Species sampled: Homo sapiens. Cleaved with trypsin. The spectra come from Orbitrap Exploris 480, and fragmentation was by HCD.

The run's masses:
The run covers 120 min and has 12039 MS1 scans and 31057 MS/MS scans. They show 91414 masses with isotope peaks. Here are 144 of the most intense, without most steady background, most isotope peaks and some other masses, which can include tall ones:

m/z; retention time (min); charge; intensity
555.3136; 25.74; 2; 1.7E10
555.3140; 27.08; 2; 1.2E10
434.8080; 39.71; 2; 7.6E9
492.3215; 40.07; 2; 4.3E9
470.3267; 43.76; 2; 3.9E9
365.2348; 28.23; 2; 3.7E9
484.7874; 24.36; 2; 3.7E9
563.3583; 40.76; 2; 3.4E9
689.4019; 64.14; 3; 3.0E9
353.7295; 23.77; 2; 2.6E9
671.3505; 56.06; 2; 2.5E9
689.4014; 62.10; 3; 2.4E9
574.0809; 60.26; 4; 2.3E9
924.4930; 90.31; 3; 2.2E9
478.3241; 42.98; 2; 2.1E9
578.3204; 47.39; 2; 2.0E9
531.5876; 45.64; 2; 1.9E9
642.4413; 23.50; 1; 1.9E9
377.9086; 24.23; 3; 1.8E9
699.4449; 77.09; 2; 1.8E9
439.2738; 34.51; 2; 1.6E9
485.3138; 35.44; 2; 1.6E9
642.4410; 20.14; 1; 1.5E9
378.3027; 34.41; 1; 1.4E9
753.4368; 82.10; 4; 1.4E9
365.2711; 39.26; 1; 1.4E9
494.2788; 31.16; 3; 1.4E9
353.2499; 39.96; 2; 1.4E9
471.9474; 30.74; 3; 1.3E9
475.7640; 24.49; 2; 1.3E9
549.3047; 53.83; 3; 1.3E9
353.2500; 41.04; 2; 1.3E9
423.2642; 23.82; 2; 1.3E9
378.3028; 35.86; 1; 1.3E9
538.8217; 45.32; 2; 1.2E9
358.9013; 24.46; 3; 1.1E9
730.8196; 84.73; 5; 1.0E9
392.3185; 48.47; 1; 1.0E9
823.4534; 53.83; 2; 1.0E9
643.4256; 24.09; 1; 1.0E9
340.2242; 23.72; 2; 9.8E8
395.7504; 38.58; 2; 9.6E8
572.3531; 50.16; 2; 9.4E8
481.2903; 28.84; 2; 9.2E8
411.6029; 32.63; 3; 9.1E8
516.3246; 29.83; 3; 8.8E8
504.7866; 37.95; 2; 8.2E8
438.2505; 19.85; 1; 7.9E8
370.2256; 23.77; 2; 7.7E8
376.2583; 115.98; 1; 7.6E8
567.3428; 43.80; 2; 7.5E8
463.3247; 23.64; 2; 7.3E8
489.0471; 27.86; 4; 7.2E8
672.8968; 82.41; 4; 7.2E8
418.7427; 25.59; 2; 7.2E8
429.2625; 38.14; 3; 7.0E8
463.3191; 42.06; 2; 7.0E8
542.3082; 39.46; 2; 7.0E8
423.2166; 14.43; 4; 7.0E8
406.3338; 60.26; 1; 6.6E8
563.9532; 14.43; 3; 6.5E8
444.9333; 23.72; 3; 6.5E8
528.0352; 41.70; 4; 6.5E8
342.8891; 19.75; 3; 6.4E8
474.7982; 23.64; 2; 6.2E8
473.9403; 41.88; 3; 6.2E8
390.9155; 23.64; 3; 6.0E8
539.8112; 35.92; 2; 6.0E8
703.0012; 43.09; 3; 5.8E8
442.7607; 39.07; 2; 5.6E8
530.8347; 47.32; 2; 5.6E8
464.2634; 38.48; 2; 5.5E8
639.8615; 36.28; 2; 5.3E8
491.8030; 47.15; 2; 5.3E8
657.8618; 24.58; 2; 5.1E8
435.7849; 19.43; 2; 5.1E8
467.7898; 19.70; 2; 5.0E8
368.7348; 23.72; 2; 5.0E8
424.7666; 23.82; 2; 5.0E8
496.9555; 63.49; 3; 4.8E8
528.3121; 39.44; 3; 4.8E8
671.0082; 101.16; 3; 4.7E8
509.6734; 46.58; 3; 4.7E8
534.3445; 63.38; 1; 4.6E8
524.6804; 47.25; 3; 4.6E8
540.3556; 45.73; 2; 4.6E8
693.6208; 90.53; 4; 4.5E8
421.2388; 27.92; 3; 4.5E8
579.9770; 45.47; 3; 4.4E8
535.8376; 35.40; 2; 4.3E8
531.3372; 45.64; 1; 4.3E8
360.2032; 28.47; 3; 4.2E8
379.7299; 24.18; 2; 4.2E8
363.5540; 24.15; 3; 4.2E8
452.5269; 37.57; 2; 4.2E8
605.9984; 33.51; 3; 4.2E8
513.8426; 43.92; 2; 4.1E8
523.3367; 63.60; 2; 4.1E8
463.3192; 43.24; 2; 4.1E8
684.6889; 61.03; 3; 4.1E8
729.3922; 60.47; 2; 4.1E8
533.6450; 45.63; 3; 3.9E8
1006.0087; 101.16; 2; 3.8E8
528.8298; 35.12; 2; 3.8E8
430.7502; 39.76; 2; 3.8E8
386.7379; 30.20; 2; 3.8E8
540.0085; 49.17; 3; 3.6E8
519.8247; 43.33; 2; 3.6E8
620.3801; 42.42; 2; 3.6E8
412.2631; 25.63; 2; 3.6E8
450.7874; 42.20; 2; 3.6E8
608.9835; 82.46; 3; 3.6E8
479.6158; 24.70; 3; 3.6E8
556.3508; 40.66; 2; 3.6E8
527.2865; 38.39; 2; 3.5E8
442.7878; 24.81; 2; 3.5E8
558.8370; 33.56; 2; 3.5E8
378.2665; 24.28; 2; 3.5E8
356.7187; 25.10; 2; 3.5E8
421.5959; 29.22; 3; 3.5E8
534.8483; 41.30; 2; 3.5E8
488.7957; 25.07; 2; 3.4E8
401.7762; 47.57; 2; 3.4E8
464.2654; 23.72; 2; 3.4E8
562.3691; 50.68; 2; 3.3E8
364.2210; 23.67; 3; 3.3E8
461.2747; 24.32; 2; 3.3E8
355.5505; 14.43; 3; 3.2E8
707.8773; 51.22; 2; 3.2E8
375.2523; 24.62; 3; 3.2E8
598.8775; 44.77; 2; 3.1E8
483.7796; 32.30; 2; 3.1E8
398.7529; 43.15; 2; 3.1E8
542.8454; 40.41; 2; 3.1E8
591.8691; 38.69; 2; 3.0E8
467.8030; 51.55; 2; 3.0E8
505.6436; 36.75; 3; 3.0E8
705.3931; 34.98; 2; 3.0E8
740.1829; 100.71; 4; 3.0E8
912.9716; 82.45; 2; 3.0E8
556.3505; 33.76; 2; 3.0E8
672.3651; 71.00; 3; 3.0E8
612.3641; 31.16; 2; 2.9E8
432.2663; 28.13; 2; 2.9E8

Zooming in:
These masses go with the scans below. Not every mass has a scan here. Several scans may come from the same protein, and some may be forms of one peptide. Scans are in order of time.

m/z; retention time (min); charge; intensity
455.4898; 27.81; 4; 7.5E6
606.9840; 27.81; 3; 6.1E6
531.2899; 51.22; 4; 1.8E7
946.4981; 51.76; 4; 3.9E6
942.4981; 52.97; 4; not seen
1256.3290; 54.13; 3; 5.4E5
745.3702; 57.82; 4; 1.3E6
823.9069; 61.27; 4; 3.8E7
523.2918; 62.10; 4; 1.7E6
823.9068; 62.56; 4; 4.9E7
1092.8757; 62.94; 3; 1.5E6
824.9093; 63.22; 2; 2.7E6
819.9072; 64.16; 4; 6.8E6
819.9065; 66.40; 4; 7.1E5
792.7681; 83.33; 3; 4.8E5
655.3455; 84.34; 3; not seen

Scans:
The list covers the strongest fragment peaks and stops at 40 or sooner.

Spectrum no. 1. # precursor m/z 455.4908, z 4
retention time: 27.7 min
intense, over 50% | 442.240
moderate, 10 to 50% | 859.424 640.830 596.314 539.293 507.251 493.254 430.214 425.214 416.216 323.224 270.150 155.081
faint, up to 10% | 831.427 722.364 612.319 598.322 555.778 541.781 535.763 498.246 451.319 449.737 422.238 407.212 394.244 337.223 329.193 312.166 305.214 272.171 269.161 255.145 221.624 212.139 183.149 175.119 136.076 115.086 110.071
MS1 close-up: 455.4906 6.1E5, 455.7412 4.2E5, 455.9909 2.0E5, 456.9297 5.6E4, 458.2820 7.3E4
Peak identities: y1+ +R (175.12), y2+ +P (272.17), y3+ +G (329.19), y4+ +P(+15.99) (442.24), y4++ (221.62), y5+ +P (539.29), y5++ (270.15), y6+ +G (596.31), b5+ (722.36), b6+ +H (859.42), b6++ (430.21), b8++ +PG (507.25), b9++ +P (555.78), b10++ +I (612.32), b11++ +G (640.83), y2-NH3+ (255.15), y3-NH3+ (312.17), y4-NH3+ (425.21), b8-H2O++ (498.25), a6+ (831.43), internal PG (155.08), internal PGPIG (422.24), immonium H (110.07), whole tag (305.21)
First choice: (+304.21)-DGTSGHPGPIGPP(+15.99)GPR
Probability correct: 90%
From: Collagen alpha-1(III) chain (COL3A1, P02461)

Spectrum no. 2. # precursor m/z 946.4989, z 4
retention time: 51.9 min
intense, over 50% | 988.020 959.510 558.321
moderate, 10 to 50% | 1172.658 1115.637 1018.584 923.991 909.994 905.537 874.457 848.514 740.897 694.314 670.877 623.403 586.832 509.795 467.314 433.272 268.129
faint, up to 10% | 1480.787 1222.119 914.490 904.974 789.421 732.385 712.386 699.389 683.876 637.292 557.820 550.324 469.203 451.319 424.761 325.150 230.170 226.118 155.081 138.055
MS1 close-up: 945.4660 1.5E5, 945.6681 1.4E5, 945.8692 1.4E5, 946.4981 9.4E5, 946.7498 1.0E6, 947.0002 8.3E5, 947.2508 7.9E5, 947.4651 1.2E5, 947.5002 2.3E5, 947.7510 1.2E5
Peak identities: y1+ +K(+304.21) (451.32), y5+ (848.51), y5++ (424.76), y6+ +G (905.54), y7+ +P(+15.99) (1018.58), y7++ (509.80), y8+ +P (1115.64), y8++ (558.32), y9+ +G (1172.66), y9++ (586.83), y11++ +PA (670.88), y12++ +G (699.39), y17++ (904.97), b2+ +(+304.21)-GA (433.27), b5+ +P(+15.99)GE (732.39), b11++ (789.42), b13++ +P(+15.99)G (874.46), b14++ +V (923.99), b15++ +A (959.51), b16++ +G (988.02), b22++ (1222.12), internal GP (155.08), internal AGP (226.12), internal GPP(+15.99) (268.13), internal GPP(+15.99)G (325.15), internal P(+15.99)GP(+15.99)QG (469.20)
First choice: (+304.21)-GAP(+15.99)GEK(+304.21)GEGGP(+15.99)P(+15.99)GVAGPP(+15.99)GGSGPAGPP(+15.99)GP(+15.99)QGVK(+304.21)
Probability correct: 35%
Lower-ranked matches: none of these (65%)
From: Collagen alpha-1(III) chain (COL3A1, P02461), if the peptide is right

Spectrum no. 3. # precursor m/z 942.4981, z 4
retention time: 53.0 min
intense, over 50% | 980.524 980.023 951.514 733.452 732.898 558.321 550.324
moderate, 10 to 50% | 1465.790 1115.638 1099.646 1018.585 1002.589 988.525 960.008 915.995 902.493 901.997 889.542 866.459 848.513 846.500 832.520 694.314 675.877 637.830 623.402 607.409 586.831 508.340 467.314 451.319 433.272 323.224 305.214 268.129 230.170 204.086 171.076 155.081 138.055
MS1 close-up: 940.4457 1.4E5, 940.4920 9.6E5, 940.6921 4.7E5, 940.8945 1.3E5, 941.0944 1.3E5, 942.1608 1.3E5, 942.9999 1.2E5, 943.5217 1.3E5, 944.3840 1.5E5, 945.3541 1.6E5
Peak identities: y1+ +K(+304.21) (451.32), y3+ +GV (607.41), y5+ +PQ (832.52), y6+ +G (889.54), y7+ +P(+15.99) (1002.59), y8+ +P(+15.99) (1115.64), y8++ (558.32), y9++ +G (586.83), b2+ +(+304.21)-GA (433.27), b8++ (675.88), b10++ +GG (732.90), b13++ +PP(+15.99)G (866.46), b14++ +V (916.00), b15++ +A (951.51), b16++ +G (980.02), y19-H2O++ (960.01), internal GP (155.08), internal P(+15.99)G (171.08), internal GPP(+15.99) (268.13), whole tag (305.21), b16++ isotope (980.52)
First choice: (+304.21)-GAP(+15.99)GEK(+304.21)GEGGPP(+15.99)GVAGPP(+15.99)GGSGPAGP(+15.99)P(+15.99)GPQGVK(+304.21)
Probability correct: 20%
Lower-ranked matches: (+304.21)-GAP(+15.99)GEK(+304.21)GEGGPP(+15.99)GVAGP(+15.99)P(+15.99)GGSGPAGPP(+15.99)GPQGVK(+304.21) (5%); (+304.21)-GAP(+15.99)GEK(+304.21)GEGGPP(+15.99)GVAGPP(+15.99)GGSGP(+15.99)AGPP(+15.99)GPQGVK(+304.21) (5%); none of these (70%)
These differ only in where the modification sits.
From: Collagen alpha-1(III) chain (COL3A1, P02461), if the peptide is right

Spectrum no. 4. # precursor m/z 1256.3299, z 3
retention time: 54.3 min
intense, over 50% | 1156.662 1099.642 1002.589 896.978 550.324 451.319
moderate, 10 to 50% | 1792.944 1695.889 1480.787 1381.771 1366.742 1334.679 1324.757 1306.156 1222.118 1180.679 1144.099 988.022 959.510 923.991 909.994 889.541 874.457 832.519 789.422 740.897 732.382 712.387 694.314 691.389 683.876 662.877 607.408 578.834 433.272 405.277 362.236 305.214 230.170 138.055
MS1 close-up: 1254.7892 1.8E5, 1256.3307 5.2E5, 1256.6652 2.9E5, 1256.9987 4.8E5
Peak identities: y1+ +K(+304.21) (451.32), y3+ +GV (607.41), y5+ +PQ (832.52), y6+ +G (889.54), y7+ +P(+15.99) (1002.59), y8+ +P (1099.64), y8++ (550.32), y9+ +G (1156.66), y9++ (578.83), y11+ +PA (1324.76), y11++ (662.88), y12+ +G (1381.77), y12++ (691.39), y16+ (1695.89), y17+ +P (1792.94), y17++ (896.98), b1+ +(+304.21)-G (362.24), b2+ +A (433.27), b5+ +P(+15.99)GE (732.38), b11++ (789.42), b13++ +P(+15.99)G (874.46), b14++ +V (923.99), b15++ +A (959.51), b16++ +G (988.02), b22++ (1222.12), b24++ +PA (1306.16), b25++ +G (1334.68), a2+ (405.28), whole tag (305.21)
First choice: (+304.21)-GAP(+15.99)GEK(+304.21)GEGGP(+15.99)P(+15.99)GVAGPP(+15.99)GGSGPAGPP(+15.99)GPQGVK(+304.21)
Probability correct: 70%
Lower-ranked matches: none of these (30%)
From: Collagen alpha-1(III) chain (COL3A1, P02461), if the peptide is right

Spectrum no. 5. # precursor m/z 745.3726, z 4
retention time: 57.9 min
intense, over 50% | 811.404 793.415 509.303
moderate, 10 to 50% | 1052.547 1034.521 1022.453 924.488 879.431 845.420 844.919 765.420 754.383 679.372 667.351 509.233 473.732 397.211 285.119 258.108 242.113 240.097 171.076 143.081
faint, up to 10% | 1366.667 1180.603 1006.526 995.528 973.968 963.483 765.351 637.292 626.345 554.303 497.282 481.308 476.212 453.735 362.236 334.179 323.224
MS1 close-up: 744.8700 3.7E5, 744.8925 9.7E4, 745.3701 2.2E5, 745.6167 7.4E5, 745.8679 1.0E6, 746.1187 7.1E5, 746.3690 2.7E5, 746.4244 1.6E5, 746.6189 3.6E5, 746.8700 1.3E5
Peak identities: y5+ (497.28), y6+ +G (554.30), y7+ +P(+15.99) (667.35), y7++ (334.18), y8+ +S (754.38), y9+ +G (811.40), y10+ +I (924.49), y11+ +A (995.53), y12+ +G (1052.55), y13+ +Q (1180.60), b1+ +(+304.21)-G (362.24), b2+ +F (509.30), b4+ +P(+15.99)G (679.37), b5+ +N (793.42), b7+ +P(+15.99)G (963.48), b8+ +A (1034.52), y20-NH3++ (879.43), a2+ (481.31), a5+ (765.42), a8+ (1006.53), internal P(+15.99)G-CO (143.08), internal P(+15.99)G (171.08), internal P(+15.99)GS-H2O (240.10), internal P(+15.99)GA (242.11), internal P(+15.99)GS (258.11), internal P(+15.99)GN (285.12), internal P(+15.99)GSPGP (509.23)
First choice: (+304.21)-GFP(+15.99)GNP(+15.99)GAP(+15.99)GSPGPAGQQGAIGSP(+15.99)GPAGPR
Probability correct: 35%
Lower-ranked matches: (+304.21)-GFP(+15.99)GNP(+15.99)GAPGSP(+15.99)GPAGQQGAIGSP(+15.99)GPAGPR (35%); none of these (30%)
These differ only in where the modification sits.
From: Collagen alpha-1(III) chain (COL3A1, P02461), if the peptide is right

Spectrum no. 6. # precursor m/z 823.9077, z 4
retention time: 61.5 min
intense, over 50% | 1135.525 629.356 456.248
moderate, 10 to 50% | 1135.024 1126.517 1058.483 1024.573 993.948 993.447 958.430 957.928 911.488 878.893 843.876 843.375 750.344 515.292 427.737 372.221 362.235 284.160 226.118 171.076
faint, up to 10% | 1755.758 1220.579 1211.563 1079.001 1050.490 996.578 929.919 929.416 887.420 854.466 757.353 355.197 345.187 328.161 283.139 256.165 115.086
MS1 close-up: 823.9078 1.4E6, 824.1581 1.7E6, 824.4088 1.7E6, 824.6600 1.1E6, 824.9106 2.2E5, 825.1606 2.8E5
Peak identities: y3+ +P(+15.99)GR (345.19), y5+ +GL (515.29), y9+ (887.42), y11+ +GN (1058.48), y15++ (750.34), y17++ +GE (843.38), y18++ +A (878.89), y19++ +T (929.42), y20++ +G (957.93), y21++ +A (993.45), y24++ +P(+15.99)GL (1135.02), b1+ +(+304.21)-G (362.24), b4+ +PP(+15.99)G (629.36), b6+ +PQ (854.47), b7+ +G (911.49), b8+ +L (1024.57), y3-NH3+ (328.16), y8-NH3+ (757.35), y24-NH3++ (1126.52), y26-NH3++ (1211.56), a8+ (996.58), internal P(+15.99)G (171.08), internal PQ (226.12), internal GPQ (283.14), internal GLP(+15.99) (284.16), internal P(+15.99)GLA (355.20), y17++ isotope (843.88), y19++ isotope (929.92), y20++ isotope (958.43), y21++ isotope (993.95), y24++ isotope (1135.53)
First choice: (+304.21)-GPP(+15.99)GPQGLP(+15.99)GLAGTAGEP(+15.99)GRDGNP(+15.99)GSDGLP(+15.99)GR
Probability correct: 35%
Lower-ranked matches: none of these (65%)
From: Collagen alpha-1(III) chain (COL3A1, P02461), if the peptide is right

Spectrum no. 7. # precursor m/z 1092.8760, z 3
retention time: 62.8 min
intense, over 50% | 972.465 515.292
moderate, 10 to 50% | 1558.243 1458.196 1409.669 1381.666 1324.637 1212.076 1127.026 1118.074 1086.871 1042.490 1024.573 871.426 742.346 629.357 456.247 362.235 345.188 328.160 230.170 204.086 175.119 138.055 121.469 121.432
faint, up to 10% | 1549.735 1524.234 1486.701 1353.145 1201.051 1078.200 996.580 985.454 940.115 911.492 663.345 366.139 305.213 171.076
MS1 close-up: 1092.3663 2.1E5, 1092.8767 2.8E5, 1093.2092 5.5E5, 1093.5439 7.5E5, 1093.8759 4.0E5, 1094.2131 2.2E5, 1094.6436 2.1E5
Peak identities: y1+ +R (175.12), y3+ +P(+15.99)G (345.19), y5+ +GL (515.29), y9+ (871.43), y11+ +GN (1042.49), y15++ (742.35), y24++ (1127.03), y26++ +GL (1212.08), y28++ +PQ (1324.64), y29++ +G (1353.15), y30++ +P(+15.99) (1409.67), y30+++ (940.12), y31++ +P (1458.20), y31+++ (972.47), b1+ +(+304.21)-G (362.24), b4+ +PP(+15.99)G (629.36), b7+ +PQG (911.49), b8+ +L (1024.57), b21++ (1118.07), b27++ (1381.67), y3-NH3+ (328.16), a8+ (996.58), precursor-H2O+++ (1086.87), internal P(+15.99)G (171.08), whole tag (305.21)
First choice: (+304.21)-GPP(+15.99)GPQGLP(+15.99)GLAGTAGEP(+15.99)GRDGNPGSDGLP(+15.99)GR
Probability correct: 40%
Lower-ranked matches: none of these (60%)
From: Collagen alpha-1(III) chain (COL3A1, P02461), if the peptide is right

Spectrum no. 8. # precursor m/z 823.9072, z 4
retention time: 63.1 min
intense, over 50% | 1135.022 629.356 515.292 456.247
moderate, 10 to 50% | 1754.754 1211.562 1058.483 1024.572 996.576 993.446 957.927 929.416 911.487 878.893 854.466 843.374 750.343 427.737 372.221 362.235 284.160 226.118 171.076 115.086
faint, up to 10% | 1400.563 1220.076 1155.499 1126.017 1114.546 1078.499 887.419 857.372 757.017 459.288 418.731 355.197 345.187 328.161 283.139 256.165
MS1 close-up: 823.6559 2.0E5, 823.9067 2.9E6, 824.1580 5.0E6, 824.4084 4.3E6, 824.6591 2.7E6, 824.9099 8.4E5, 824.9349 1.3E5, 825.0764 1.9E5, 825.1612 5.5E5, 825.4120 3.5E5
Peak identities: y3+ +P(+15.99)GR (345.19), y5+ +GL (515.29), y9+ (887.42), y11+ +GN (1058.48), y15++ (750.34), y17++ +GE (843.37), y18++ +A (878.89), y19++ +T (929.42), y20++ +G (957.93), y21++ +A (993.45), y23++ +GL (1078.50), y24++ +P(+15.99) (1135.02), y24+++ (757.02), y26++ +GL (1220.08), b1+ +(+304.21)-G (362.24), b2+ +P (459.29), b4+ +P(+15.99)G (629.36), b6+ +PQ (854.47), b7+ +G (911.49), b8+ +L (1024.57), y3-NH3+ (328.16), y12-H2O+ (1155.50), y24-H2O++ (1126.02), y26-NH3++ (1211.56), a8+ (996.58), internal P(+15.99)G (171.08), internal PQ (226.12), internal GPQ (283.14), internal GLP(+15.99) (284.16), internal P(+15.99)GLA (355.20)
First choice: (+304.21)-GPP(+15.99)GPQGLP(+15.99)GLAGTAGEP(+15.99)GRDGNP(+15.99)GSDGLP(+15.99)GR
Probability correct: 75%
Lower-ranked matches: none of these (25%)
From: Collagen alpha-1(III) chain (COL3A1, P02461), if the peptide is right

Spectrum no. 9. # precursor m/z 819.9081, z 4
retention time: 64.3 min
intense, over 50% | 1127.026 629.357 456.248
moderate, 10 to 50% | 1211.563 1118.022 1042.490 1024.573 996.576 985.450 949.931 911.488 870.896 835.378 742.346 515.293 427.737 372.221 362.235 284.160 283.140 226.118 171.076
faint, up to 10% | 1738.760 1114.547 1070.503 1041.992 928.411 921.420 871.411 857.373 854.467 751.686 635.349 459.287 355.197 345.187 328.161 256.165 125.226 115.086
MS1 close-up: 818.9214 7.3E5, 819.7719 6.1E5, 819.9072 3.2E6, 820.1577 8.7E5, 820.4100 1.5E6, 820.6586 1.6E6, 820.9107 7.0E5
Peak identities: y3+ +P(+15.99)GR (345.19), y5+ +GL (515.29), y11+ (1042.49), y15++ (742.35), y17++ +GE (835.38), y18++ +A (870.90), y19++ +T (921.42), y20++ +G (949.93), y21++ +A (985.45), y22++ +L (1041.99), y23++ +G (1070.50), y24++ +P(+15.99) (1127.03), y24+++ (751.69), b1+ +(+304.21)-G (362.24), b2+ +P (459.29), b4+ +P(+15.99)G (629.36), b6+ +PQ (854.47), b7+ +G (911.49), b8+ +L (1024.57), y3-NH3+ (328.16), y24-H2O++ (1118.02), a8+ (996.58), internal P(+15.99)G (171.08), internal PQ (226.12), internal GPQ (283.14), internal GLP(+15.99) (284.16), internal P(+15.99)GLA (355.20)
First choice: (+304.21)-GPP(+15.99)GPQGLP(+15.99)GLAGTAGEP(+15.99)GRDGNPGSDGLP(+15.99)GR
Probability correct: 70%
Lower-ranked matches: none of these (30%)
From: Collagen alpha-1(III) chain (COL3A1, P02461), if the peptide is right

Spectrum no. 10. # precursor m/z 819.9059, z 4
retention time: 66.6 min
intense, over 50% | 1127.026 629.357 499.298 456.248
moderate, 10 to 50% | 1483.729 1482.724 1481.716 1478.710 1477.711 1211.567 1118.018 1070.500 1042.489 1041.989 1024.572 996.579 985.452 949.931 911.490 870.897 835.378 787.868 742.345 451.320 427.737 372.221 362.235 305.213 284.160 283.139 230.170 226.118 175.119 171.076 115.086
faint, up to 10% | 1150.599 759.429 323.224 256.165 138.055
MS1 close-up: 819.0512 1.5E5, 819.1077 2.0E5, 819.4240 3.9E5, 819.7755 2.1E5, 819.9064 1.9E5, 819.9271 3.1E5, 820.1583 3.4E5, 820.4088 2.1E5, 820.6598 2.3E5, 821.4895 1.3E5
Peak identities: y1+ +R (175.12), y5+ (499.30), y11+ (1042.49), y15++ (742.35), y17++ +GE (835.38), y18++ +A (870.90), y20++ +GT (949.93), y22++ +LA (1041.99), y23++ +G (1070.50), y24++ +P(+15.99) (1127.03), b1+ +(+304.21)-G (362.24), b4+ +PP(+15.99)G (629.36), b7+ +PQG (911.49), b8+ +L (1024.57), y24-H2O++ (1118.02), a8+ (996.58), internal P(+15.99)G (171.08), internal PQ (226.12), internal GPQ (283.14), internal GLP(+15.99) (284.16), whole tag (305.21)
First choice: (+304.21)-GPP(+15.99)GPQGLP(+15.99)GLAGTAGEP(+15.99)GRDGNP(+15.99)GSDGLPGR
Probability correct: 35%
Lower-ranked matches: none of these (65%)
From: Collagen alpha-1(III) chain (COL3A1, P02461), if the peptide is right

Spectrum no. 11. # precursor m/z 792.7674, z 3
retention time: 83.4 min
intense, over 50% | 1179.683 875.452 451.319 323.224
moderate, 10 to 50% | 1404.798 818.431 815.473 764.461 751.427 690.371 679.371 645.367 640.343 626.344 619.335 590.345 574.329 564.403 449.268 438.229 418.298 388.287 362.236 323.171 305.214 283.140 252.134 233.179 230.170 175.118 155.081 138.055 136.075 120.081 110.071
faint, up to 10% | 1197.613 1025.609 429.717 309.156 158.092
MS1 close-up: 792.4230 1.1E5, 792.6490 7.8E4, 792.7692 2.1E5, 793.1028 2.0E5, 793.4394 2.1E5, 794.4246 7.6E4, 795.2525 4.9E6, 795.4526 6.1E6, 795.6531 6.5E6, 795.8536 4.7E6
Peak identities: y1+ +R (175.12), y6+ (574.33), y7+ +A (645.37), y9+ +GI (815.47), y11+ +PL (1025.61), y13+ +PG (1179.68), y13++ (590.35), y16+ +PGA (1404.80), y17++ +P (751.43), b1+ +(+304.21)-G (362.24), b2+ +S (449.27), b4+ +P(+15.99)G (619.34), b5+ +A (690.37), b6+ +Q (818.43), b7+ +G (875.45), b11+ (1197.61), y1-NH3+ (158.09), internal GP (155.08), internal GPP (252.13), internal QGP (283.14), internal GPPG (309.16), internal PPGA (323.17), whole tag (305.21)
First choice: (+304.21)-GSP(+15.99)GAQGPPGAPGPLGIAGITGAR
Probability correct: 75%
Lower-ranked matches: none of these (25%)
From: Collagen alpha-1(III) chain (COL3A1, P02461), if the peptide is right

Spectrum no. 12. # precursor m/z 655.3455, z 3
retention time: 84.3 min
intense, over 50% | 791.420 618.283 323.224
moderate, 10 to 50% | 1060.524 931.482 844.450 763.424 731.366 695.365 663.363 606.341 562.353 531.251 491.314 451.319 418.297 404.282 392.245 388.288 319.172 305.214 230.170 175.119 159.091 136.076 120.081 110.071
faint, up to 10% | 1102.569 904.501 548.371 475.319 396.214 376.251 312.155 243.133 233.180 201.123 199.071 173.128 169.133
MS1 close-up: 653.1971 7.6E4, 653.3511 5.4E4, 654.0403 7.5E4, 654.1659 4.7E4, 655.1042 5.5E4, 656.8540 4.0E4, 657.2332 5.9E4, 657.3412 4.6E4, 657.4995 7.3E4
Peak identities: y1+ +R (175.12), y3+ +GS (319.17), y5+ +PD (531.25), y6+ +S (618.28), y7+ +I (731.37), y8+ +L (844.45), y9+ +S (931.48), y10+ +E (1060.52), b1+ +(+304.21)-S (392.25), b2+ +V (491.31), b3+ +N(+0.98) (606.34), b4+ +G (663.36), b5+ +Q (791.42), b6+ +I (904.50), b8-H2O+ (1102.57), a5+ (763.42), internal SL-CO (173.13), internal SL (201.12), internal IE (243.13), whole tag (305.21)
First choice: (+304.21)-SVN(+0.98)GQIESLISPDGSR
Probability correct: 99%
From: Collagen alpha-1(III) chain (COL3A1, P02461)

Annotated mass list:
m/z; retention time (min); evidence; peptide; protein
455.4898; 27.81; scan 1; (+304.21)-DGTSGHPGPIGPP(+15.99)GPR; COL3A1
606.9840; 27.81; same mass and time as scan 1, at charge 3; (+304.21)-DGTSGHPGPIGPP(+15.99)GPR; COL3A1
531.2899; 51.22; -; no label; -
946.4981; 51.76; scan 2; (+304.21)-GAP(+15.99)GEK(+304.21)GEGGP(+15.99)P(+15.99)GVAGPP(+15.99)GGSGPAGPP(+15.99)GP(+15.99)QGVK(+304.21) (only a guess); COL3A1, if the peptide is right
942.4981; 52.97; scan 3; (+304.21)-GAP(+15.99)GEK(+304.21)GEGGPP(+15.99)GVAGPP(+15.99)GGSGPAGP(+15.99)P(+15.99)GPQGVK(+304.21) (only a guess); COL3A1, if the peptide is right
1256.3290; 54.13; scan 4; (+304.21)-GAP(+15.99)GEK(+304.21)GEGGP(+15.99)P(+15.99)GVAGPP(+15.99)GGSGPAGPP(+15.99)GPQGVK(+304.21) (uncertain); COL3A1, if the peptide is right
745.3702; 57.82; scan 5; (+304.21)-GFP(+15.99)GNP(+15.99)GAP(+15.99)GSPGPAGQQGAIGSP(+15.99)GPAGPR (only a guess); COL3A1, if the peptide is right
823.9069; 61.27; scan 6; (+304.21)-GPP(+15.99)GPQGLP(+15.99)GLAGTAGEP(+15.99)GRDGNP(+15.99)GSDGLP(+15.99)GR (only a guess); COL3A1, if the peptide is right
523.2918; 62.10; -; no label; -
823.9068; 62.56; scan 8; (+304.21)-GPP(+15.99)GPQGLP(+15.99)GLAGTAGEP(+15.99)GRDGNP(+15.99)GSDGLP(+15.99)GR (uncertain); COL3A1, if the peptide is right
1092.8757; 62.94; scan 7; (+304.21)-GPP(+15.99)GPQGLP(+15.99)GLAGTAGEP(+15.99)GRDGNPGSDGLP(+15.99)GR (only a guess); COL3A1, if the peptide is right
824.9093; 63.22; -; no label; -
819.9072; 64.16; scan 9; (+304.21)-GPP(+15.99)GPQGLP(+15.99)GLAGTAGEP(+15.99)GRDGNPGSDGLP(+15.99)GR (uncertain); COL3A1, if the peptide is right
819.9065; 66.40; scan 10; (+304.21)-GPP(+15.99)GPQGLP(+15.99)GLAGTAGEP(+15.99)GRDGNP(+15.99)GSDGLPGR (only a guess); COL3A1, if the peptide is right
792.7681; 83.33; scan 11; (+304.21)-GSP(+15.99)GAQGPPGAPGPLGIAGITGAR (uncertain); COL3A1, if the peptide is right
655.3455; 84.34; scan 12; (+304.21)-SVN(+0.98)GQIESLISPDGSR; COL3A1

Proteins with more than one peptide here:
- Scans 1 and 12: 2 peptides of Collagen alpha-1(III) chain (COL3A1, P02461). These scans cover residues 1151-1166 and 1240-1255 of its 1466 residues. Scans 2, 3, 4, 5, 6, 7, 8, 9, 10 and 11 may belong here too.